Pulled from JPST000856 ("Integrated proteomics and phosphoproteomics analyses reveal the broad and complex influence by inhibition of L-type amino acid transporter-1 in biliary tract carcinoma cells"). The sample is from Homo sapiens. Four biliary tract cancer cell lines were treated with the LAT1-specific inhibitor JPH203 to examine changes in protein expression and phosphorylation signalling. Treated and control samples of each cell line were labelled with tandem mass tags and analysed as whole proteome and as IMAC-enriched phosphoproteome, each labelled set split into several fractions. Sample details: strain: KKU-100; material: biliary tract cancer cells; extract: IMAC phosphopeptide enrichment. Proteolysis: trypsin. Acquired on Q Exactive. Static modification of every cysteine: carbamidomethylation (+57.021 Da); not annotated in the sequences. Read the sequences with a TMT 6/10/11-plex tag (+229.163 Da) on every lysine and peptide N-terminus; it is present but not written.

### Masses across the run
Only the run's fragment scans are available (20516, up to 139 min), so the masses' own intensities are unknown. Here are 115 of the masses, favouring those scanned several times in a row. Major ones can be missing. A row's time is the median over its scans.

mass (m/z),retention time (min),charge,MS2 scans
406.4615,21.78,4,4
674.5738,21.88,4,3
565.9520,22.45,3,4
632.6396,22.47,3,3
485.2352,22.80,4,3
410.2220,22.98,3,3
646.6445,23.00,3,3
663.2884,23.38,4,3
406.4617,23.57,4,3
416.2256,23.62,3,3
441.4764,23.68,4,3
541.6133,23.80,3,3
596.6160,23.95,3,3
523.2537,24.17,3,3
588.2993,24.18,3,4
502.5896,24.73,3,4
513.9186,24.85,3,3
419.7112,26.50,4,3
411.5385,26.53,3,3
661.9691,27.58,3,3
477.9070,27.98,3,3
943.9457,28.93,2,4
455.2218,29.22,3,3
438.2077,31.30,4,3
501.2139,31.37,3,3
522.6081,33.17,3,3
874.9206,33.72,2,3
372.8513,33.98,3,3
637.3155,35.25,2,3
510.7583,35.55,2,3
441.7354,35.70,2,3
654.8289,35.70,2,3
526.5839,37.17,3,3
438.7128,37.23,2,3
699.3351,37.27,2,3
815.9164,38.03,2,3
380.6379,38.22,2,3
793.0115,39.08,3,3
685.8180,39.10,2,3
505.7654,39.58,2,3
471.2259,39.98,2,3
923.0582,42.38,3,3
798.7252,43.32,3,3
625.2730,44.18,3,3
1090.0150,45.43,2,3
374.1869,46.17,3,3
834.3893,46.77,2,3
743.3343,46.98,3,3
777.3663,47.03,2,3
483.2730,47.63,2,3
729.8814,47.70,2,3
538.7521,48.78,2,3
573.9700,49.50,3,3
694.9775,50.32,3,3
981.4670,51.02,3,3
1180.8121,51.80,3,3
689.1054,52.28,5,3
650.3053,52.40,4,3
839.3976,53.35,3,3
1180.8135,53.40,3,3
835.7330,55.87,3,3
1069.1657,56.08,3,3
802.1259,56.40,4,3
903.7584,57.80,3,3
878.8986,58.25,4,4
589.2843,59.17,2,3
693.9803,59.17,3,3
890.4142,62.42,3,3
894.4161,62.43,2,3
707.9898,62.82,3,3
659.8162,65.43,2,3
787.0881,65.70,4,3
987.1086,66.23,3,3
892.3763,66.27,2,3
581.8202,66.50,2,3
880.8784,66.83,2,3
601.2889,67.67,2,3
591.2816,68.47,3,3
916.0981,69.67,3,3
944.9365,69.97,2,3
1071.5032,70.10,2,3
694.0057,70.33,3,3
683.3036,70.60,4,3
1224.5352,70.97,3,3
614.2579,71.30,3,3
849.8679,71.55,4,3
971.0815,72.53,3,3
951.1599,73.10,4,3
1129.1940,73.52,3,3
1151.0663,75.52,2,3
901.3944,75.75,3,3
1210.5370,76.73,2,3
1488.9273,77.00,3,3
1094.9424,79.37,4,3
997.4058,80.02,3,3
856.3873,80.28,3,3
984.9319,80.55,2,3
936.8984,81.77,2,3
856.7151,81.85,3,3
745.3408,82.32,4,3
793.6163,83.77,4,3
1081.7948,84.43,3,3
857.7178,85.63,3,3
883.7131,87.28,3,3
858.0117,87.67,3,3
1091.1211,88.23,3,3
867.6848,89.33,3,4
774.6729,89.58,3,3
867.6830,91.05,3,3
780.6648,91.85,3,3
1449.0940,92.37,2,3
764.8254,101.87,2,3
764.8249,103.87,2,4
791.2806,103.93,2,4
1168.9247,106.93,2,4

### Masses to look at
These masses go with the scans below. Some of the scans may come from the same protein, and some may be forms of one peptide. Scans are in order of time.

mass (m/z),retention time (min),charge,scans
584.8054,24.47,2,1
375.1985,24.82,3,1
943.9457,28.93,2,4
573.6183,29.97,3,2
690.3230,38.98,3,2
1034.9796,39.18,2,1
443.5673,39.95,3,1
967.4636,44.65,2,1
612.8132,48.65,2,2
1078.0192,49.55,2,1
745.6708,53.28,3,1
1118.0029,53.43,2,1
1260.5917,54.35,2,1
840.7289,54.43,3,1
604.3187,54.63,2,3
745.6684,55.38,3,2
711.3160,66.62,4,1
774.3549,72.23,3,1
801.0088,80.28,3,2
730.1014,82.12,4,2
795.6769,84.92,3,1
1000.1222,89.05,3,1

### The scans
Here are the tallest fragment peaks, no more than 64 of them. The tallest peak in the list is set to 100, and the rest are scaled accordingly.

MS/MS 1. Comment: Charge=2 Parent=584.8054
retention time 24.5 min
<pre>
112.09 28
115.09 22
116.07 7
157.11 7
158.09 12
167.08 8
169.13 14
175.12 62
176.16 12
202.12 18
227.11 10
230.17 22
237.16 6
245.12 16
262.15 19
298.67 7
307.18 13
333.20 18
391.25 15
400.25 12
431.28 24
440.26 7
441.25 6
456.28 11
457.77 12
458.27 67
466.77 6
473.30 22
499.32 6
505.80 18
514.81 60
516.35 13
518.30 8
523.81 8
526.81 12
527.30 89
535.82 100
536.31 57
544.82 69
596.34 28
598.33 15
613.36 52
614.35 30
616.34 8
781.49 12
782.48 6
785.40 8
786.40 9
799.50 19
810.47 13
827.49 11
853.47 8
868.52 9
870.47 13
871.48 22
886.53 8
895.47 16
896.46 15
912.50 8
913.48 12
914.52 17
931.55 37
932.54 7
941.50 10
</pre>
Candidate sequences:
* SRAS[Phospho]PVSR	near certain, 99%
From: Serine/arginine repetitive matrix protein 2 (SRRM2, Q9UQ35)
Fragment ions:
m/z 112.09: imm(R-NH3)
m/z 157.11: y1-H2O
m/z 158.09: y1-NH3
m/z 175.12: y1
m/z 230.17: whole tag
m/z 245.12: y2-NH3
m/z 262.15: y2
m/z 307.18: b4-H3PO4^2
m/z 440.26: y4-H2O
m/z 441.25: y4-NH3
m/z 456.28: b2-NH3
m/z 458.27: y4
m/z 473.30: b2
m/z 516.35: a3
m/z 527.30: b3-NH3
m/z 535.82: prec-H3PO4^2
m/z 598.33: y6-H3PO4
m/z 613.36: b4-H3PO4

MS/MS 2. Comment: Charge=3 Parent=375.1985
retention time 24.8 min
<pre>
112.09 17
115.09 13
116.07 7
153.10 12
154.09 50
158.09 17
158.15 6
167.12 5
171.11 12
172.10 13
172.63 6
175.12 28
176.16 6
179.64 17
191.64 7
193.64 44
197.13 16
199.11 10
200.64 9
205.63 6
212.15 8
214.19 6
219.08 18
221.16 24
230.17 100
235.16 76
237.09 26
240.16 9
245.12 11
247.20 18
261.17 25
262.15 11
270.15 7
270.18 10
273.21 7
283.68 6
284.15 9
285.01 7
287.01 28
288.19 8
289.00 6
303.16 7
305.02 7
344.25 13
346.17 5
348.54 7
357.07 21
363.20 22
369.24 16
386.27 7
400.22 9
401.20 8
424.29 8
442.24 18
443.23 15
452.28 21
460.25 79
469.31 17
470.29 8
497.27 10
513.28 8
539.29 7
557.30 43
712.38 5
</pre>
Candidate sequences:
* RT[Phospho]PPTSR	near certain, 99%
From: Serine/arginine repetitive matrix protein 2 (SRRM2, Q9UQ35)
Fragment ions:
m/z 112.09: imm(R-NH3)
m/z 158.09: y1-NH3
m/z 175.12: y1
m/z 193.64: b1^2
m/z 235.16: b2-H3PO4^2
m/z 245.12: y2-NH3
m/z 262.15: y2
m/z 270.15: y5-H2O^2
m/z 283.68: b3-H3PO4^2
m/z 284.15: b2^2
m/z 346.17: y3-NH3
m/z 363.20: y3
m/z 386.27: b1
m/z 442.24: y4-H2O
m/z 443.23: y4-NH3
m/z 460.25: y4
m/z 469.31: b2-H3PO4
m/z 539.29: a2
m/z 557.30: y5

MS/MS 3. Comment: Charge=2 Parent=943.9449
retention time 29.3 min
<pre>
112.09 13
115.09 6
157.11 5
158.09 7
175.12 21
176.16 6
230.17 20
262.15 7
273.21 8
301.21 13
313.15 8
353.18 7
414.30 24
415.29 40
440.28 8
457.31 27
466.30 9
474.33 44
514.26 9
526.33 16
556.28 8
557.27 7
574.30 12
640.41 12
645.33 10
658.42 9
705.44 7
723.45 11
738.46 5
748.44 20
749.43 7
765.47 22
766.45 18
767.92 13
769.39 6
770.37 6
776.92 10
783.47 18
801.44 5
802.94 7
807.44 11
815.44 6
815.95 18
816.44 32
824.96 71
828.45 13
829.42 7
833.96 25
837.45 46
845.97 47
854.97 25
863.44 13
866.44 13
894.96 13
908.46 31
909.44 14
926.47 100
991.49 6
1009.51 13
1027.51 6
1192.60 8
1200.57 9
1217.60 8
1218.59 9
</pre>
Candidate sequences:
* ARS[Phospho]RT[Phospho]PPSAPSQSR	near certain, 99%
From: Serine/arginine repetitive matrix protein 2 (SRRM2, Q9UQ35)
Fragment ions:
m/z 112.09: imm(R-NH3)
m/z 157.11: y1-H2O
m/z 158.09: y1-NH3
m/z 175.12: y1
m/z 230.17: whole tag
m/z 262.15: y2
m/z 273.21: a1
m/z 301.21: b1
m/z 313.15: int. PSQ
m/z 353.18: int. PPSA
m/z 440.28: b2-NH3
m/z 457.31: b2
m/z 526.33: b3-H3PO4
m/z 556.28: y5-H2O
m/z 557.27: y5-NH3
m/z 574.30: y5
m/z 645.33: y6
m/z 829.42: y8
m/z 863.44: b5-H3PO4
m/z 894.96: prec-H3PO4^2
m/z 908.46: y9-H2O
m/z 909.44: y9-NH3
m/z 926.47: y9
m/z 1009.51: y10-H3PO4

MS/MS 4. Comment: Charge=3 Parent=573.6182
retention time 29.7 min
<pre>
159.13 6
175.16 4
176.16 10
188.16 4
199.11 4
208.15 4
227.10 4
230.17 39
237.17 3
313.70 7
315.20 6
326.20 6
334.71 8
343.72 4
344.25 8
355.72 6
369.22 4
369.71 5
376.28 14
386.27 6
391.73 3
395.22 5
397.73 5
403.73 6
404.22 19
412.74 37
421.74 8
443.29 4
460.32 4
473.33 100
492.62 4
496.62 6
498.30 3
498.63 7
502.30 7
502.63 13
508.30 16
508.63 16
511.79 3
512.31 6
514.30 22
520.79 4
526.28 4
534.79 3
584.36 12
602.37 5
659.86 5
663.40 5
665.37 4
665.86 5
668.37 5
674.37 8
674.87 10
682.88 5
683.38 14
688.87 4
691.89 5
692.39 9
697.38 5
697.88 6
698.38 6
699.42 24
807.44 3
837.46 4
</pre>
Candidate sequences:
* RGS[Phospho]RSS[Phospho]PEPK	toss-up, 50%
* RGSRS[Phospho]S[Phospho]PEPK	long shot, 30%
* RGS[Phospho]RS[Phospho]SPEPK	long shot, 20%
From: Serine/arginine repetitive matrix protein 2 (SRRM2, Q9UQ35)
Fragment ions for the first candidate:
m/z 230.17: whole tag
m/z 237.17: y2^2
m/z 334.71: b4-H3PO4^2
m/z 376.28: y1
m/z 386.27: b1
m/z 443.29: b2
m/z 473.33: y2
m/z 512.31: b3-H3PO4
m/z 584.36: y3-H2O
m/z 602.37: y3
m/z 699.42: y4

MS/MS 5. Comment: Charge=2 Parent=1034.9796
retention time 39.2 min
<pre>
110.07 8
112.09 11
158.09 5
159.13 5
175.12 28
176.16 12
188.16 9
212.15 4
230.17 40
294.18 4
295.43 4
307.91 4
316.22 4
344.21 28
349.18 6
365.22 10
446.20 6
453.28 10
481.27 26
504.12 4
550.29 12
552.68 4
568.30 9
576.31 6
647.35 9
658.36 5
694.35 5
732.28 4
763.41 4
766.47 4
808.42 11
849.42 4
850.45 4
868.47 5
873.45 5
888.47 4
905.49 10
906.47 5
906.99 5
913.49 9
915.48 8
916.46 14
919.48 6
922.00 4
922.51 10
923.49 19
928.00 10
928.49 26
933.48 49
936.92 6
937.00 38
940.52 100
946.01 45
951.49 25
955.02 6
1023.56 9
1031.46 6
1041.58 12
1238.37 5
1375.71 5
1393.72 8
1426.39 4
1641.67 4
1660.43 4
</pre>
Candidate sequences:
* NHSGS[Phospho]RT[Phospho]PPVALNSSR	very likely, 90%
* NHS[Phospho]GSRT[Phospho]PPVALNSSR	long shot, 10%
From: Serine/arginine repetitive matrix protein 2 (SRRM2, Q9UQ35)
Fragment ions for the first candidate:
m/z 110.07: imm(H)
m/z 112.09: imm(R-NH3)
m/z 158.09: y1-NH3
m/z 175.12: y1
m/z 230.17: whole tag
m/z 294.18: int. PPV
m/z 316.22: a1
m/z 344.21: b1
m/z 349.18: y3
m/z 365.22: int. PPVA
m/z 446.20: y4-NH3
m/z 453.28: a2
m/z 481.27: b2
m/z 550.29: b3-H2O
m/z 568.30: b3
m/z 576.31: y5
m/z 647.35: y6
m/z 694.35: b5-H3PO4
m/z 850.45: b6-H3PO4
m/z 922.51: y9-H2O
m/z 923.49: y9-NH3
m/z 940.52: y9
m/z 1023.56: y10-H3PO4
m/z 1031.46: b7-H3PO4

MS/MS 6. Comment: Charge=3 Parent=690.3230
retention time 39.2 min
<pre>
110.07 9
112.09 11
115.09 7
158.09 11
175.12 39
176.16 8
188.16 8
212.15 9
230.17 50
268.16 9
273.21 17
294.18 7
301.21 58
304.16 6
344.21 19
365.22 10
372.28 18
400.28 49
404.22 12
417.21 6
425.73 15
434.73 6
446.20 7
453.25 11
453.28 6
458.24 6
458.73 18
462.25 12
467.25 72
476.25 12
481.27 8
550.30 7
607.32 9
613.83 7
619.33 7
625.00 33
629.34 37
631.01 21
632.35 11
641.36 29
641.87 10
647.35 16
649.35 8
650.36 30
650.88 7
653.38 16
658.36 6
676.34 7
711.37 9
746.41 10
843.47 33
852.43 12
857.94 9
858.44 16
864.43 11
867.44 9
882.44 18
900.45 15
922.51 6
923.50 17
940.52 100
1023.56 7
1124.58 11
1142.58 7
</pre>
The same neutral mass as scan 5, in a different charge state and at about the same time. A modification may sit on another residue here, which would move the fragments between the two sites. The peaks in common include scan 5's b1, b2, y1, y6 and y9.
Candidate sequences:
* NHS[Phospho]GSRT[Phospho]PPVALNSSR	likely, 70%
* NHSGS[Phospho]RT[Phospho]PPVALNSSR	long shot, 25%
From: Serine/arginine repetitive matrix protein 2 (SRRM2, Q9UQ35)
Fragment ions for the first candidate:
m/z 110.07: imm(H)
m/z 112.09: imm(R-NH3)
m/z 158.09: y1-NH3
m/z 175.12: y1
m/z 230.17: whole tag
m/z 268.16: int. PVA
m/z 294.18: int. PPV
m/z 304.16: b4-H3PO4^2
m/z 344.21: b1
m/z 365.22: int. PPVA
m/z 425.73: b6-H3PO4^2
m/z 446.20: y4-NH3
m/z 453.28: a2
m/z 462.25: y9-NH3^2
m/z 481.27: b2
m/z 550.30: b3-H3PO4
m/z 607.32: b4-H3PO4
m/z 629.34: y6-H2O
m/z 647.35: y6
m/z 746.41: y7
m/z 843.47: y8
m/z 922.51: y9-H2O
m/z 923.50: y9-NH3
m/z 940.52: y9
m/z 1023.56: y10-H3PO4

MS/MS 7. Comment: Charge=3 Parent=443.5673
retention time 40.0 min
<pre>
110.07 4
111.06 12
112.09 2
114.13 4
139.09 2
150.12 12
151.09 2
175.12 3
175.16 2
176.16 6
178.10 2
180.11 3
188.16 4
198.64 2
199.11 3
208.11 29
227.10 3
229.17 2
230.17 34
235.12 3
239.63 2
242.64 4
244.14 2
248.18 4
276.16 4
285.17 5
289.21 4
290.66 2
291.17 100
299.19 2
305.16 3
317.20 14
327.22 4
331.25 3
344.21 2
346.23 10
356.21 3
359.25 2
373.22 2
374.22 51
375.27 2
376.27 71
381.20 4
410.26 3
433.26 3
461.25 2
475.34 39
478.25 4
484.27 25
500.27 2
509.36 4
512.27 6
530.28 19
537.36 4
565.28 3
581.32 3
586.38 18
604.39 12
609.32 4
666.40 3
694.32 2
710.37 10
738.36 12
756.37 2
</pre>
Candidate sequences:
* SGSS[Phospho]PEVK	near certain, 99%
From: Serine/arginine repetitive matrix protein 2 (SRRM2, Q9UQ35)
Fragment ions:
m/z 199.11: int. PE-CO
m/z 227.10: int. PE
m/z 230.17: whole tag
m/z 289.21: a1
m/z 317.20: b1
m/z 346.23: a2
m/z 356.21: b2-H2O
m/z 359.25: y1-NH3
m/z 374.22: b2
m/z 376.27: y1
m/z 433.26: a3
m/z 461.25: b3
m/z 475.34: y2
m/z 530.28: b4-H3PO4
m/z 586.38: y3-H2O
m/z 604.39: y3
m/z 756.37: b6-H3PO4

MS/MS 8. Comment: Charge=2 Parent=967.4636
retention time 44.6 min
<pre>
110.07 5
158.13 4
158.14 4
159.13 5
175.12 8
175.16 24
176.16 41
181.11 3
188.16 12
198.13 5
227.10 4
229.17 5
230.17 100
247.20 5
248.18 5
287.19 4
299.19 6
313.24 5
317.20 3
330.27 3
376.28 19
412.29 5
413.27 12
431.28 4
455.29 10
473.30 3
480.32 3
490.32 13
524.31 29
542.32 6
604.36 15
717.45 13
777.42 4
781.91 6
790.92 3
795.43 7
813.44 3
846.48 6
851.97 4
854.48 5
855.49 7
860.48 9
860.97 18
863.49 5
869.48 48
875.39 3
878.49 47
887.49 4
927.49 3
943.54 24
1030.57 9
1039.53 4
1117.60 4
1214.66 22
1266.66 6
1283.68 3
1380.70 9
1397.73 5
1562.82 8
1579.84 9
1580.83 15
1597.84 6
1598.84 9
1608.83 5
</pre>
Candidate sequences:
* S[Phospho]RS[Phospho]PSSPELNNK	very likely, 85%
* SRS[Phospho]PS[Phospho]SPELNNK	long shot, 5%
* S[Phospho]RSPS[Phospho]SPELNNK	long shot, 5%
From: Serine/arginine repetitive matrix protein 2 (SRRM2, Q9UQ35)
Fragment ions for the first candidate:
m/z 230.17: whole tag
m/z 376.28: y1
m/z 455.29: b2-H3PO4
m/z 490.32: y2
m/z 604.36: y3
m/z 717.45: y4
m/z 846.48: y5
m/z 943.54: y6
m/z 1030.57: y7
m/z 1117.60: y8
m/z 1214.66: y9
m/z 1283.68: y10-H3PO4

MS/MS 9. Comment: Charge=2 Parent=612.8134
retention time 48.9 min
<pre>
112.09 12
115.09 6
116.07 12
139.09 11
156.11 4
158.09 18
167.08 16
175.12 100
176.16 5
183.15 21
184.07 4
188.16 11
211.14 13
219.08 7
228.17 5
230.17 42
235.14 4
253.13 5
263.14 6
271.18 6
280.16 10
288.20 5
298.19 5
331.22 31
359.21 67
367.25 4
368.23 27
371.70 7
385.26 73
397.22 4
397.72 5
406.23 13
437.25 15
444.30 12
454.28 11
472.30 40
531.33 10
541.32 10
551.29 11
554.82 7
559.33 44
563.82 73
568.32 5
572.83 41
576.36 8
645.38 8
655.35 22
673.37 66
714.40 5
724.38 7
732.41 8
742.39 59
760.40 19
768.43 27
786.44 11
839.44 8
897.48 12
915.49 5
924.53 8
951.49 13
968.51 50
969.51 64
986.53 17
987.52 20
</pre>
Candidate sequences:
* ELSNS[Phospho]PLR	near certain, 99%
From: Serine/arginine repetitive matrix protein 2 (SRRM2, Q9UQ35)
Fragment ions:
m/z 112.09: imm(R-NH3)
m/z 158.09: y1-NH3
m/z 175.12: y1
m/z 183.15: int. PL-CO
m/z 211.14: int. PL
m/z 230.17: whole tag
m/z 271.18: y2-NH3
m/z 288.20: y2
m/z 331.22: a1
m/z 359.21: b1
m/z 367.25: y3-H2O
m/z 368.23: y3-NH3
m/z 385.26: y3
m/z 444.30: a2
m/z 454.28: y4-H3PO4
m/z 472.30: b2
m/z 531.33: a3
m/z 541.32: b3-H2O
m/z 559.33: b3
m/z 563.82: prec-H3PO4^2
m/z 568.32: y5-H3PO4
m/z 645.38: a4
m/z 655.35: b4-H2O
m/z 673.37: b4
m/z 742.39: b5-H3PO4
m/z 768.43: y7-H3PO4
m/z 839.44: b6-H3PO4

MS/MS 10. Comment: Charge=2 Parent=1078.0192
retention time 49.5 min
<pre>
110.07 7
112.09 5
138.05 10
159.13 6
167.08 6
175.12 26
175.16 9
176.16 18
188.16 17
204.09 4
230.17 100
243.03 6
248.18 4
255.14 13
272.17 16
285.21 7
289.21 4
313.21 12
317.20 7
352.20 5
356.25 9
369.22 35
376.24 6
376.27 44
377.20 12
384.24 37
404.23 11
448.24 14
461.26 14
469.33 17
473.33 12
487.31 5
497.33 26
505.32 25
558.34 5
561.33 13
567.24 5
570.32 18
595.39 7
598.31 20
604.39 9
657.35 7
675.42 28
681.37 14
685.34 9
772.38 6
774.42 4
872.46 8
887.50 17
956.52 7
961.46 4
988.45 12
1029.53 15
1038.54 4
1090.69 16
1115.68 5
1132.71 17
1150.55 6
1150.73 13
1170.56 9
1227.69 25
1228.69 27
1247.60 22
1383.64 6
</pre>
Candidate sequences:
* SSGHSSSELS[Phospho]PDAVEK	near certain, 99%
From: Serine/arginine repetitive matrix protein 2 (SRRM2, Q9UQ35)
Fragment ions:
m/z 110.07: imm(H)
m/z 230.17: whole tag
m/z 289.21: a1
m/z 317.20: b1
m/z 376.24: a2
m/z 376.27: y1
m/z 404.23: b2
m/z 461.26: b3
m/z 487.31: y2-H2O
m/z 505.32: y2
m/z 570.32: a4
m/z 598.31: b4
m/z 604.39: y3
m/z 657.35: a5
m/z 675.42: y4
m/z 685.34: b5
m/z 772.38: b6
m/z 887.50: y6
m/z 956.52: y7-H3PO4
m/z 988.45: b8
m/z 1150.55: y8-NH3
m/z 1170.56: b10-H3PO4

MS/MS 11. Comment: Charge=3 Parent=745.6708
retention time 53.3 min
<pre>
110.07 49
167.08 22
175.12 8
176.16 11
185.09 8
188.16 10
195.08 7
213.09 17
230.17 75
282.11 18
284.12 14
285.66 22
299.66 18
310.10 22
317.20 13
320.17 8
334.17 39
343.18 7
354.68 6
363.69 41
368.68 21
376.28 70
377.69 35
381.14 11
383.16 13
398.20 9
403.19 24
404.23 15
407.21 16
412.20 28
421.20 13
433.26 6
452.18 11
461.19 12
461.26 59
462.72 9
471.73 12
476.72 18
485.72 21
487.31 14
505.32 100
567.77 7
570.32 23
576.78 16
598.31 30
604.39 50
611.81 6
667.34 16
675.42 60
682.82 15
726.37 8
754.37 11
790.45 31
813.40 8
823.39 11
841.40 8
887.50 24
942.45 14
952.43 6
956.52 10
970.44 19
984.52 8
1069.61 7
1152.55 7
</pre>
Against scan 10, the neutral mass is about 79.97 Da heavier. The peaks in common include that scan's b2, b3, b4, y1, y2, y3, y4 and y6.
Candidate sequences:
* SSGHS[Phospho]SSELS[Phospho]PDAVEK	very likely, 90%
* SSGHSS[Phospho]SELS[Phospho]PDAVEK	long shot, 5%
From: Serine/arginine repetitive matrix protein 2 (SRRM2, Q9UQ35)
Fragment ions for the first candidate:
m/z 110.07: imm(H)
m/z 185.09: int. PD-CO
m/z 213.09: int. PD
m/z 230.17: whole tag
m/z 284.12: int. PDA
m/z 299.66: b4^2
m/z 317.20: b1
m/z 334.17: b5-H3PO4^2
m/z 376.28: y1
m/z 377.69: b6-H3PO4^2
m/z 383.16: b5^2
m/z 404.23: b2
m/z 421.20: b7-H3PO4^2
m/z 433.26: a3
m/z 461.19: b7-H2O^2
m/z 461.26: b3
m/z 485.72: b8-H3PO4^2
m/z 487.31: y2-H2O
m/z 505.32: y2
m/z 570.32: a4
m/z 598.31: b4
m/z 604.39: y3
m/z 667.34: b5-H3PO4
m/z 675.42: y4
m/z 754.37: b6-H3PO4
m/z 790.45: y5
m/z 841.40: b7-H3PO4
m/z 887.50: y6
m/z 956.52: y7-H3PO4
m/z 970.44: b8-H3PO4
m/z 1069.61: y8-H3PO4

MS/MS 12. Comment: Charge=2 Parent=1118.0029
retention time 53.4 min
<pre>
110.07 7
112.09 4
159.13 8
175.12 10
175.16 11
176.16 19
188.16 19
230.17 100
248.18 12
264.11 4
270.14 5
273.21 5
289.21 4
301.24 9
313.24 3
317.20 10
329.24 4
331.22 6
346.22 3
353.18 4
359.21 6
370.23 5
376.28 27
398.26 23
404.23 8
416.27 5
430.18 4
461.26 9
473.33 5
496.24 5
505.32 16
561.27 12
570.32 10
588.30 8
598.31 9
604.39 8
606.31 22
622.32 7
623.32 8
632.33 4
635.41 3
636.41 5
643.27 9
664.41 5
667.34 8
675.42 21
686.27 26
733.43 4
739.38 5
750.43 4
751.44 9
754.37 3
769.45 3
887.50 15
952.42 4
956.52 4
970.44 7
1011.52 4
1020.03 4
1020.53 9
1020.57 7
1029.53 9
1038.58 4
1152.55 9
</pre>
Same neutral mass as scan 11, in a different charge state and at about the same time. The peaks in common include that scan's b2, b3, b4, y1, y2, y3, y4 and y6.
Candidate sequences:
* SSGHS[Phospho]SSELS[Phospho]PDAVEK	toss-up, 55%
* SSGHSS[Phospho]SELS[Phospho]PDAVEK	long shot, 25%
* SSGHSSS[Phospho]ELS[Phospho]PDAVEK	long shot, 20%
From: Serine/arginine repetitive matrix protein 2 (SRRM2, Q9UQ35)
Fragment ions for the first candidate:
m/z 110.07: imm(H)
m/z 230.17: whole tag
m/z 289.21: a1
m/z 317.20: b1
m/z 376.28: y1
m/z 404.23: b2
m/z 461.26: b3
m/z 505.32: y2
m/z 570.32: a4
m/z 598.31: b4
m/z 604.39: y3
m/z 667.34: b5-H3PO4
m/z 675.42: y4
m/z 754.37: b6-H3PO4
m/z 887.50: y6
m/z 956.52: y7-H3PO4
m/z 970.44: b8-H3PO4

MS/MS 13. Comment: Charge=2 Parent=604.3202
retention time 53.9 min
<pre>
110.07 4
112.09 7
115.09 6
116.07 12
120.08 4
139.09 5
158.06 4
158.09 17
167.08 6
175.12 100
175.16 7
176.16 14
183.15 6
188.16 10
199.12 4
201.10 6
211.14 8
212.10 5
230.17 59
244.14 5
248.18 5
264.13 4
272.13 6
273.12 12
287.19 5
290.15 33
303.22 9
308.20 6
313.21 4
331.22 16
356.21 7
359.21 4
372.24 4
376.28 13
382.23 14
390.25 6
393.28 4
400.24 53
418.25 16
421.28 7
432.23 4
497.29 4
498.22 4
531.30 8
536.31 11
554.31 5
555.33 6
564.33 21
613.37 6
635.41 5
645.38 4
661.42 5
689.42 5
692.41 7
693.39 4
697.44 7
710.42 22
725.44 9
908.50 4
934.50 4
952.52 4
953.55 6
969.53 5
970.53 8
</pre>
Candidate sequences:
* TS[Phospho]PPLLDR	near certain, 99%
From: Serine/arginine repetitive matrix protein 2 (SRRM2, Q9UQ35)
Fragment ions:
m/z 112.09: imm(R-NH3)
m/z 158.09: y1-NH3
m/z 175.12: y1
m/z 183.15: int. PL-CO
m/z 211.14: int. PL
m/z 230.17: whole tag
m/z 272.13: y2-H2O
m/z 273.12: y2-NH3
m/z 290.15: y2
m/z 303.22: a1
m/z 308.20: int. PPL
m/z 331.22: b1
m/z 400.24: b2-H3PO4
m/z 421.28: int. PPLL
m/z 497.29: b3-H3PO4
m/z 498.22: b2
m/z 536.31: int. PPLLD
m/z 555.33: prec-H3PO4^2
m/z 613.37: y5
m/z 692.41: y6-H2O
m/z 693.39: y6-NH3
m/z 710.42: y6

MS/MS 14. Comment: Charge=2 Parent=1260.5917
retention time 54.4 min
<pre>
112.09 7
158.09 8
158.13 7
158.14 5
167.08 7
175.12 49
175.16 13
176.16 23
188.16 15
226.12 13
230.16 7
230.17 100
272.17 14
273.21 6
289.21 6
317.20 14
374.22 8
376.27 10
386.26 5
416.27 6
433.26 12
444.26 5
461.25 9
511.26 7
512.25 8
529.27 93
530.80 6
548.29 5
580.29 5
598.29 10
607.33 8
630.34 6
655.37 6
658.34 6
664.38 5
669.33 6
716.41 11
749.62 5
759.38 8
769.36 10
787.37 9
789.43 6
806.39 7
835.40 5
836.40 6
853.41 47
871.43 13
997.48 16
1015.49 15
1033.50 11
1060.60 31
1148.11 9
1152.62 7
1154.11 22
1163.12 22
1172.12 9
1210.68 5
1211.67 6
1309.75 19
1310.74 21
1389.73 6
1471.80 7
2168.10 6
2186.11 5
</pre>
Candidate sequences:
* SGSS[Phospho]QELDVKPSAS[Phospho]PQER	very likely, 95%
From: Serine/arginine repetitive matrix protein 2 (SRRM2, Q9UQ35)
Fragment ions:
m/z 112.09: imm(R-NH3)
m/z 158.09: y1-NH3
m/z 175.12: y1
m/z 226.12: int. PQ
m/z 230.17: whole tag
m/z 289.21: a1
m/z 317.20: b1
m/z 374.22: b2
m/z 433.26: a3
m/z 461.25: b3
m/z 511.26: y4-H2O
m/z 512.25: y4-NH3
m/z 529.27: y4
m/z 598.29: y5-H3PO4
m/z 655.37: y10-H3PO4^2
m/z 658.34: b5-H3PO4
m/z 669.33: y6-H3PO4
m/z 787.37: b6-H3PO4
m/z 853.41: y8-H3PO4
m/z 1015.49: b8-H3PO4
m/z 1210.68: y9-H3PO4
m/z 1309.75: y10-H3PO4
m/z 1310.74: y10-H3PO4 iso1
m/z 1471.80: b10-H3PO4

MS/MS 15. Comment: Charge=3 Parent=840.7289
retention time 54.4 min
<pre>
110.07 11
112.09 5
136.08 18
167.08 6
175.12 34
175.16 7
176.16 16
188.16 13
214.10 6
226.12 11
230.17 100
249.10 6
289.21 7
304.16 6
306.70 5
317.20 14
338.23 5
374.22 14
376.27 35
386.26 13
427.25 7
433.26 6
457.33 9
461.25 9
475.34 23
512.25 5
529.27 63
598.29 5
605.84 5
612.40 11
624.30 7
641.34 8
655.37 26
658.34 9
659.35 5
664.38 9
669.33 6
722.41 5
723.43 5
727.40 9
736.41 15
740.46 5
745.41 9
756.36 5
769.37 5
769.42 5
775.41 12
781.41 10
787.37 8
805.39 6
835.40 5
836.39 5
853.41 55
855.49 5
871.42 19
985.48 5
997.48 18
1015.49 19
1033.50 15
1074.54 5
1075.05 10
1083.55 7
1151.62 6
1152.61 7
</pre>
The same neutral mass as scan 14, in a different charge state and at about the same time. Recurring here: scan 14's b1, b2, b3, y1 and y4.
Candidate sequences:
* SGSS[Phospho]QELDVKPSAS[Phospho]PQER	very likely, 95%
From: Serine/arginine repetitive matrix protein 2 (SRRM2, Q9UQ35)
Fragment ions:
m/z 112.09: imm(R-NH3)
m/z 175.12: y1
m/z 230.17: whole tag
m/z 289.21: a1
m/z 304.16: y2
m/z 317.20: b1
m/z 374.22: b2
m/z 433.26: a3
m/z 461.25: b3
m/z 512.25: y4-NH3
m/z 529.27: y4
m/z 598.29: y5-H3PO4
m/z 605.84: y9-H3PO4^2
m/z 655.37: y10-H3PO4^2
m/z 658.34: b5-H3PO4
m/z 669.33: y6-H3PO4
m/z 736.41: b10-H3PO4^2
m/z 756.36: y7-H3PO4
m/z 853.41: y8-H3PO4
m/z 1015.49: b8-H3PO4

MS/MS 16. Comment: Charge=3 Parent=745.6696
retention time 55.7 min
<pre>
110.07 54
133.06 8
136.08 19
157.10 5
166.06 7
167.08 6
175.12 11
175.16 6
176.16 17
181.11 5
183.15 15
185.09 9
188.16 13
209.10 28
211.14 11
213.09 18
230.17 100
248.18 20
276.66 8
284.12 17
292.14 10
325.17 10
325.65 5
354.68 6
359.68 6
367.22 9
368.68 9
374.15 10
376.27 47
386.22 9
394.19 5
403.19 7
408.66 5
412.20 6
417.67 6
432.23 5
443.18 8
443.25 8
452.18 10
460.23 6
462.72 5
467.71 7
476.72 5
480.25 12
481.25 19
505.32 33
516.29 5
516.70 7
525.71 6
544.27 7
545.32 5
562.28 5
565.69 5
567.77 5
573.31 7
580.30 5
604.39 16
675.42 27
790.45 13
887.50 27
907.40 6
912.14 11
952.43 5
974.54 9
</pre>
Candidate sequences:
* SS[Phospho]GHS[Phospho]SSELSPDAVEK	toss-up, 45%
* S[Phospho]SGHS[Phospho]SSELSPDAVEK	toss-up, 45%
From: Serine/arginine repetitive matrix protein 2 (SRRM2, Q9UQ35)
Fragment ions for the first candidate:
m/z 110.07: imm(H)
m/z 230.17: whole tag
m/z 284.12: int. PDA
m/z 374.15: b5-H3PO4^2
m/z 376.27: y1
m/z 386.22: b2-H3PO4
m/z 417.67: b6-H3PO4^2
m/z 443.25: b3-H3PO4
m/z 505.32: y2
m/z 525.71: b8-H3PO4^2
m/z 565.69: b8-H2O^2
m/z 580.30: b4-H3PO4
m/z 604.39: y3
m/z 675.42: y4
m/z 790.45: y5
m/z 887.50: y6
m/z 974.54: y7

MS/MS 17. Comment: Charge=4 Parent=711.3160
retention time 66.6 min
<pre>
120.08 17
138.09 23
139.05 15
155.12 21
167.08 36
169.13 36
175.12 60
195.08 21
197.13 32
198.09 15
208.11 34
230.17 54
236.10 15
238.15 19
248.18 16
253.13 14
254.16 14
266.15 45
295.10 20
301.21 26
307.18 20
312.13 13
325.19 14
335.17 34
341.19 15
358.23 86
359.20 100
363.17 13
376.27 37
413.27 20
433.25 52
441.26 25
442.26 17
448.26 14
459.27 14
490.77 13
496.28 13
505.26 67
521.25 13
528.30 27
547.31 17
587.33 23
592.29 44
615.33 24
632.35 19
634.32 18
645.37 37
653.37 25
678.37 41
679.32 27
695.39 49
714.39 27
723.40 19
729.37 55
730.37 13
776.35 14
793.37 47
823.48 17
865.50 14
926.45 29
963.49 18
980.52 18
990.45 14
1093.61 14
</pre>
Candidate sequences:
* AGM[Oxidation]SSNQS[Phospho]ISS[Phospho]PVLDAVPRT[Phospho]PSR	toss-up, 40%
* AGM[Oxidation]SS[Phospho]NQSISS[Phospho]PVLDAVPRT[Phospho]PSR	long shot, 20%
* AGM[Oxidation]SSNQSIS[Phospho]S[Phospho]PVLDAVPRT[Phospho]PSR	long shot, 15%
* AGM[Oxidation]SSNQS[Phospho]IS[Phospho]SPVLDAVPRT[Phospho]PSR	long shot, 10%
* anything else	long shot, 15%
From: Serine/arginine repetitive matrix protein 2 (SRRM2, Q9UQ35)
Fragment ions for the first candidate:
m/z 169.13: int. PV-CO
m/z 175.12: y1
m/z 197.13: int. PV
m/z 230.17: whole tag
m/z 254.16: int. PR
m/z 301.21: b1
m/z 341.19: y3-H2O
m/z 358.23: b2
m/z 359.20: y3
m/z 433.25: y8-H3PO4^2
m/z 441.26: b3-CH4SO
m/z 490.77: y9-H3PO4^2
m/z 496.28: int. PVLDA
m/z 505.26: b3
m/z 528.30: b4-CH4SO
m/z 547.31: y10-H3PO4^2
m/z 592.29: b4
m/z 615.33: b5-CH4SO
m/z 645.37: y12-H3PO4^2
m/z 679.32: b5
m/z 695.39: y6-H3PO4
m/z 729.37: b6-CH4SO
m/z 776.35: b6-NH3
m/z 793.37: b6
m/z 865.50: y8-H3PO4
m/z 980.52: y9-H3PO4
m/z 990.45: b8-H3PO4
m/z 1093.61: y10-H3PO4

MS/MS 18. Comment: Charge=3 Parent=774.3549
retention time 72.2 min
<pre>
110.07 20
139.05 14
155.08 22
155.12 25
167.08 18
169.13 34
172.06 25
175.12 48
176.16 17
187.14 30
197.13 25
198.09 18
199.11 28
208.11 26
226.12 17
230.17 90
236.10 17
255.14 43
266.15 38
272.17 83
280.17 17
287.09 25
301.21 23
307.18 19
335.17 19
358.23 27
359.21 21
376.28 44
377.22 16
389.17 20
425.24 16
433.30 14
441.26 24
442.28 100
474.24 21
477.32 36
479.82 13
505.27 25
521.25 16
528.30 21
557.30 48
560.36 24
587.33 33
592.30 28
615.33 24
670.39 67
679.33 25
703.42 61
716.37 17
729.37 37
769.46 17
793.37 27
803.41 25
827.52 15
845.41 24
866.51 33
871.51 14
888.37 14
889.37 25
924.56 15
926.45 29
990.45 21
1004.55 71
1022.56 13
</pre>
Candidate sequences:
* AGM[Oxidation]SSNQS[Phospho]ISS[Phospho]PVLDAVPR	likely, 75%
* AGM[Oxidation]SSNQS[Phospho]IS[Phospho]SPVLDAVPR	long shot, 20%
From: Serine/arginine repetitive matrix protein 2 (SRRM2, Q9UQ35)
Fragment ions for the first candidate:
m/z 175.12: y1
m/z 230.17: whole tag
m/z 255.14: y2-NH3
m/z 272.17: y2
m/z 301.21: b1
m/z 358.23: b2
m/z 425.24: int. PVLD
m/z 441.26: b3-CH4SO
m/z 442.28: y4
m/z 505.27: b3
m/z 528.30: b4-CH4SO
m/z 557.30: y5
m/z 592.30: b4
m/z 615.33: b5-CH4SO
m/z 670.39: y6
m/z 679.33: b5
m/z 729.37: b6-CH4SO
m/z 769.46: y7
m/z 793.37: b6
m/z 866.51: y8
m/z 990.45: b8-H3PO4
m/z 1022.56: y10-H3PO4

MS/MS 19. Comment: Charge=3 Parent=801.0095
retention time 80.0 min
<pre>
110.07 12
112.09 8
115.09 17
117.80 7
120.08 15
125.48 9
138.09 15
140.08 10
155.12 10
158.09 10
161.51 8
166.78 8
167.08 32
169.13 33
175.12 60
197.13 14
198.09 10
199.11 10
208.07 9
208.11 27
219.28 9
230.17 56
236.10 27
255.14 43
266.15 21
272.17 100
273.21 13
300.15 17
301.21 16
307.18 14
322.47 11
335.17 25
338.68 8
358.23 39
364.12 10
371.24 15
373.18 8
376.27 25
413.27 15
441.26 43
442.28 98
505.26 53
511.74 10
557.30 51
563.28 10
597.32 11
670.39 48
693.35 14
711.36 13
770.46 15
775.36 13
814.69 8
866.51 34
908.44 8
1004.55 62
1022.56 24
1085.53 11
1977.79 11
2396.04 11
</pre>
Candidate sequences:
* AGM[Oxidation]SS[Phospho]NQS[Phospho]ISS[Phospho]PVLDAVPR	toss-up, 45%
* AGM[Oxidation]S[Phospho]SNQS[Phospho]ISS[Phospho]PVLDAVPR	long shot, 30%
* AGM[Oxidation]SS[Phospho]NQS[Phospho]IS[Phospho]SPVLDAVPR	long shot, 10%
* AGM[Oxidation]S[Phospho]SNQS[Phospho]IS[Phospho]SPVLDAVPR	long shot, 10%
From: Serine/arginine repetitive matrix protein 2 (SRRM2, Q9UQ35)
Fragment ions for the first candidate:
m/z 112.09: imm(R-NH3)
m/z 158.09: y1-NH3
m/z 169.13: int. PV-CO
m/z 175.12: y1
m/z 197.13: int. PV
m/z 230.17: whole tag
m/z 255.14: y2-NH3
m/z 272.17: y2
m/z 273.21: a1
m/z 300.15: int. LDA
m/z 301.21: b1
m/z 358.23: b2
m/z 364.12: int. S[Phospho]PV
m/z 371.24: y3
m/z 441.26: b3-CH4SO
m/z 442.28: y4
m/z 505.26: b3
m/z 557.30: y5
m/z 670.39: y6
m/z 775.36: b6-H3PO4
m/z 866.51: y8
m/z 1022.56: y10-H3PO4

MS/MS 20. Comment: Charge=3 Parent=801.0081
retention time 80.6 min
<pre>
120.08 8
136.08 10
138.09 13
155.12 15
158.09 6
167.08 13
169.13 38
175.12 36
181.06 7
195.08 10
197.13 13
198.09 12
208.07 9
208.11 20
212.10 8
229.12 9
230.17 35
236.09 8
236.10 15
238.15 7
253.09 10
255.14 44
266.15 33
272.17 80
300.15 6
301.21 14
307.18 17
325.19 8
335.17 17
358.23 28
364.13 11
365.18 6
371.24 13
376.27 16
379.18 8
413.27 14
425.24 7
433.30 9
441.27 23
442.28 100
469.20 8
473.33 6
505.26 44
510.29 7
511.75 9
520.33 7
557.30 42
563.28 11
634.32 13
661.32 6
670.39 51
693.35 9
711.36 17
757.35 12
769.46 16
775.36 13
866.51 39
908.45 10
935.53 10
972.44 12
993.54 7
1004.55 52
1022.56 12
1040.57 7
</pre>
Candidate sequences:
* AGM[Oxidation]SS[Phospho]NQS[Phospho]ISS[Phospho]PVLDAVPR	toss-up, 50%
* AGM[Oxidation]S[Phospho]SNQS[Phospho]ISS[Phospho]PVLDAVPR	long shot, 35%
From: Serine/arginine repetitive matrix protein 2 (SRRM2, Q9UQ35)
Fragment ions for the first candidate:
m/z 158.09: y1-NH3
m/z 169.13: int. PV-CO
m/z 175.12: y1
m/z 197.13: int. PV
m/z 229.12: int. LD
m/z 230.17: whole tag
m/z 255.14: y2-NH3
m/z 272.17: y2
m/z 300.15: int. LDA
m/z 301.21: b1
m/z 358.23: b2
m/z 364.13: int. S[Phospho]PV
m/z 371.24: y3
m/z 425.24: int. PVLD
m/z 441.27: b3-CH4SO
m/z 442.28: y4
m/z 505.26: b3
m/z 557.30: y5
m/z 661.32: b5-H3PO4
m/z 670.39: y6
m/z 769.46: y7
m/z 775.36: b6-H3PO4
m/z 866.51: y8
m/z 935.53: y9-H3PO4
m/z 1022.56: y10-H3PO4

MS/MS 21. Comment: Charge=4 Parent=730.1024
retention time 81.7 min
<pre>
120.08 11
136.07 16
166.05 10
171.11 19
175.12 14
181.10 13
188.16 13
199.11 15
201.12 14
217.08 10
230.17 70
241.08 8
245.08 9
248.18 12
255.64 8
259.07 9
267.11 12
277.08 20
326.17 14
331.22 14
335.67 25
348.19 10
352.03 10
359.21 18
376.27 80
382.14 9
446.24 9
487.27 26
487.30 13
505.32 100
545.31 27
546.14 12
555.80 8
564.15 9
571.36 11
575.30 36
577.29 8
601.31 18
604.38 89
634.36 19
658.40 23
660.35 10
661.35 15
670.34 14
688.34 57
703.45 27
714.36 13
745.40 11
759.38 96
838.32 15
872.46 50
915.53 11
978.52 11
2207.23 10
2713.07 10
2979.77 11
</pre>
Candidate sequences:
* EQNSALPTS[Phospho]SQDEELM[Oxidation]EVVEK	toss-up, 40%
* EQNSALPTSS[Phospho]QDEELM[Oxidation]EVVEK	long shot, 35%
* EQNSALPT[Phospho]SSQDEELM[Oxidation]EVVEK	long shot, 25%
From: Serine/arginine repetitive matrix protein 2 (SRRM2, Q9UQ35)
Fragment ions for the first candidate:
m/z 171.11: int. PT-CO
m/z 181.10: int. PT-H2O
m/z 199.11: int. PT
m/z 217.08: int. DE-CO
m/z 230.17: whole tag
m/z 245.08: int. DE
m/z 259.07: int. M[Oxidation]E-H2O
m/z 277.08: int. M[Oxidation]E
m/z 331.22: a1
m/z 359.21: b1
m/z 376.27: y1
m/z 487.27: b2
m/z 487.30: y2-H2O
m/z 505.32: y2
m/z 601.31: b3
m/z 604.38: y3
m/z 670.34: b4-H2O
m/z 688.34: b4
m/z 703.45: y4
m/z 759.38: b5
m/z 872.46: b6
m/z 915.53: y6-CH4SO

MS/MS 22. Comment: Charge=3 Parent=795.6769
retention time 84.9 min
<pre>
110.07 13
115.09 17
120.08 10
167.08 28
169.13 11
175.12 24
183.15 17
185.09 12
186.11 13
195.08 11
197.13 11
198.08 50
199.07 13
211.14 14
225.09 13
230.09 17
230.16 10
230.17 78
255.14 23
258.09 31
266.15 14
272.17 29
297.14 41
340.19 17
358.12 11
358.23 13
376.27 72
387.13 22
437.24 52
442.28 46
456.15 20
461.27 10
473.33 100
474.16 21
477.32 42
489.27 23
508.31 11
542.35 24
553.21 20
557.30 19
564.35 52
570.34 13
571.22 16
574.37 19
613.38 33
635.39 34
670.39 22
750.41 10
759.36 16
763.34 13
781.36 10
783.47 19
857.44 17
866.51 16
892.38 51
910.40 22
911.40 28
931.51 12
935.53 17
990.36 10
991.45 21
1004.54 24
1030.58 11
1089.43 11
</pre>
Candidate sequences:
* AGMS[Phospho]SNQS[Phospho]ISS[Phospho]PVLDAVPR	long shot, 30%
* AGMSS[Phospho]NQS[Phospho]ISS[Phospho]PVLDAVPR	long shot, 20%
* AGMS[Phospho]SNQSIS[Phospho]S[Phospho]PVLDAVPR	long shot, 20%
* AGMSS[Phospho]NQSIS[Phospho]S[Phospho]PVLDAVPR	long shot, 10%
* anything else	long shot, 20%
From: Serine/arginine repetitive matrix protein 2 (SRRM2, Q9UQ35), if the peptide is right
Fragment ions for the first candidate:
m/z 175.12: y1
m/z 230.17: whole tag
m/z 255.14: y2-NH3
m/z 272.17: y2
m/z 358.23: b2
m/z 442.28: y4
m/z 461.27: a3
m/z 489.27: b3
m/z 557.30: y5
m/z 670.39: y6
m/z 759.36: b6-H3PO4
m/z 866.51: y8
m/z 935.53: y9-H3PO4

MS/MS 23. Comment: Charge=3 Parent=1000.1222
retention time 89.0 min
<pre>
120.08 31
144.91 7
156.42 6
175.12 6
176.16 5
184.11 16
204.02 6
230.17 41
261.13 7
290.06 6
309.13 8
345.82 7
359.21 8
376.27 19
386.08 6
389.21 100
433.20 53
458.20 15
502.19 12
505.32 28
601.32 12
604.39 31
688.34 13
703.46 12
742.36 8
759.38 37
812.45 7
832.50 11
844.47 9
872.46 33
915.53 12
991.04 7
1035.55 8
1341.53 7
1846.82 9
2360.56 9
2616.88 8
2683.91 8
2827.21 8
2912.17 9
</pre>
Candidate sequences:
* EQNSALPTS[Phospho]S[Phospho]QDEELM[Oxidation]EVVEK at M+1	long shot, 35%
* EQNSALPT[Phospho]S[Phospho]SQDEELM[Oxidation]EVVEK at M+1	long shot, 30%
* EQNSALPT[Phospho]SS[Phospho]QDEELM[Oxidation]EVVEK at M+1	long shot, 30%
From: Serine/arginine repetitive matrix protein 2 (SRRM2, Q9UQ35)
Fragment ions for the first candidate:
m/z 230.17: whole tag
m/z 359.21: b1
m/z 376.27: y1
m/z 505.32: y2
m/z 601.32: b3
m/z 604.39: y3
m/z 688.34: b4
m/z 703.46: y4
m/z 742.36: b5-NH3
m/z 759.38: b5
m/z 832.50: y5
m/z 844.47: a6
m/z 872.46: b6
m/z 915.53: y6-CH4SO

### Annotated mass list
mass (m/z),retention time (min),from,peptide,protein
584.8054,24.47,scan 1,SRAS[Phospho]PVSR,SRRM2
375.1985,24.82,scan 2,RT[Phospho]PPTSR,SRRM2
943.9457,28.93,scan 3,ARS[Phospho]RT[Phospho]PPSAPSQSR,SRRM2
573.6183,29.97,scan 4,RGS[Phospho]RSS[Phospho]PEPK (site uncertain),SRRM2
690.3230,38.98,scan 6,NHS[Phospho]GSRT[Phospho]PPVALNSSR (site uncertain),SRRM2
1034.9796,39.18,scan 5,NHSGS[Phospho]RT[Phospho]PPVALNSSR (site uncertain),SRRM2
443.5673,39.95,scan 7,SGSS[Phospho]PEVK,SRRM2
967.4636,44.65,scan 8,S[Phospho]RS[Phospho]PSSPELNNK (site uncertain),SRRM2
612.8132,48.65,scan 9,ELSNS[Phospho]PLR,SRRM2
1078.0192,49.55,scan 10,SSGHSSSELS[Phospho]PDAVEK,SRRM2
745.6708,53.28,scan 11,SSGHS[Phospho]SSELS[Phospho]PDAVEK (site uncertain),SRRM2
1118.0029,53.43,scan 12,SSGHS[Phospho]SSELS[Phospho]PDAVEK (site uncertain),SRRM2
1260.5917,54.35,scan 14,SGSS[Phospho]QELDVKPSAS[Phospho]PQER,SRRM2
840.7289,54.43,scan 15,SGSS[Phospho]QELDVKPSAS[Phospho]PQER,SRRM2
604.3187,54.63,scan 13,TS[Phospho]PPLLDR,SRRM2
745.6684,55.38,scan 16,SS[Phospho]GHS[Phospho]SSELSPDAVEK (site uncertain),SRRM2
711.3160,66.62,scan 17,AGM[Oxidation]SSNQS[Phospho]ISS[Phospho]PVLDAVPRT[Phospho]PSR (site uncertain),SRRM2
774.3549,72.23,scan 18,AGM[Oxidation]SSNQS[Phospho]ISS[Phospho]PVLDAVPR (site uncertain),SRRM2
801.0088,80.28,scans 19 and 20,AGM[Oxidation]SS[Phospho]NQS[Phospho]ISS[Phospho]PVLDAVPR (site uncertain),SRRM2
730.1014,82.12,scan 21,EQNSALPTS[Phospho]SQDEELM[Oxidation]EVVEK (site uncertain),SRRM2
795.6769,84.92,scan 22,AGMS[Phospho]SNQS[Phospho]ISS[Phospho]PVLDAVPR (only a guess),"SRRM2, if the peptide is right"
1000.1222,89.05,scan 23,EQNSALPTS[Phospho]S[Phospho]QDEELM[Oxidation]EVVEK at M+1 (site uncertain),SRRM2

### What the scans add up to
- Scans 1, 2, 3, 4, 5, 6, 7, 8, 9, 10, 11, 12, 13, 14, 15, 16, 17, 18, 19, 20, 21 and 23: 14 peptides of Serine/arginine repetitive matrix protein 2 (SRRM2, Q9UQ35). These scans cover residues 1224-1244, 1316-1323, 1378-1416, 1497-1508, 1539-1556, 1598-1605, 1670-1679, 1843-1849, 1913-1920, 2098-2113 and 2397-2418 of its 2752 residues. Scan 22 may belong here too.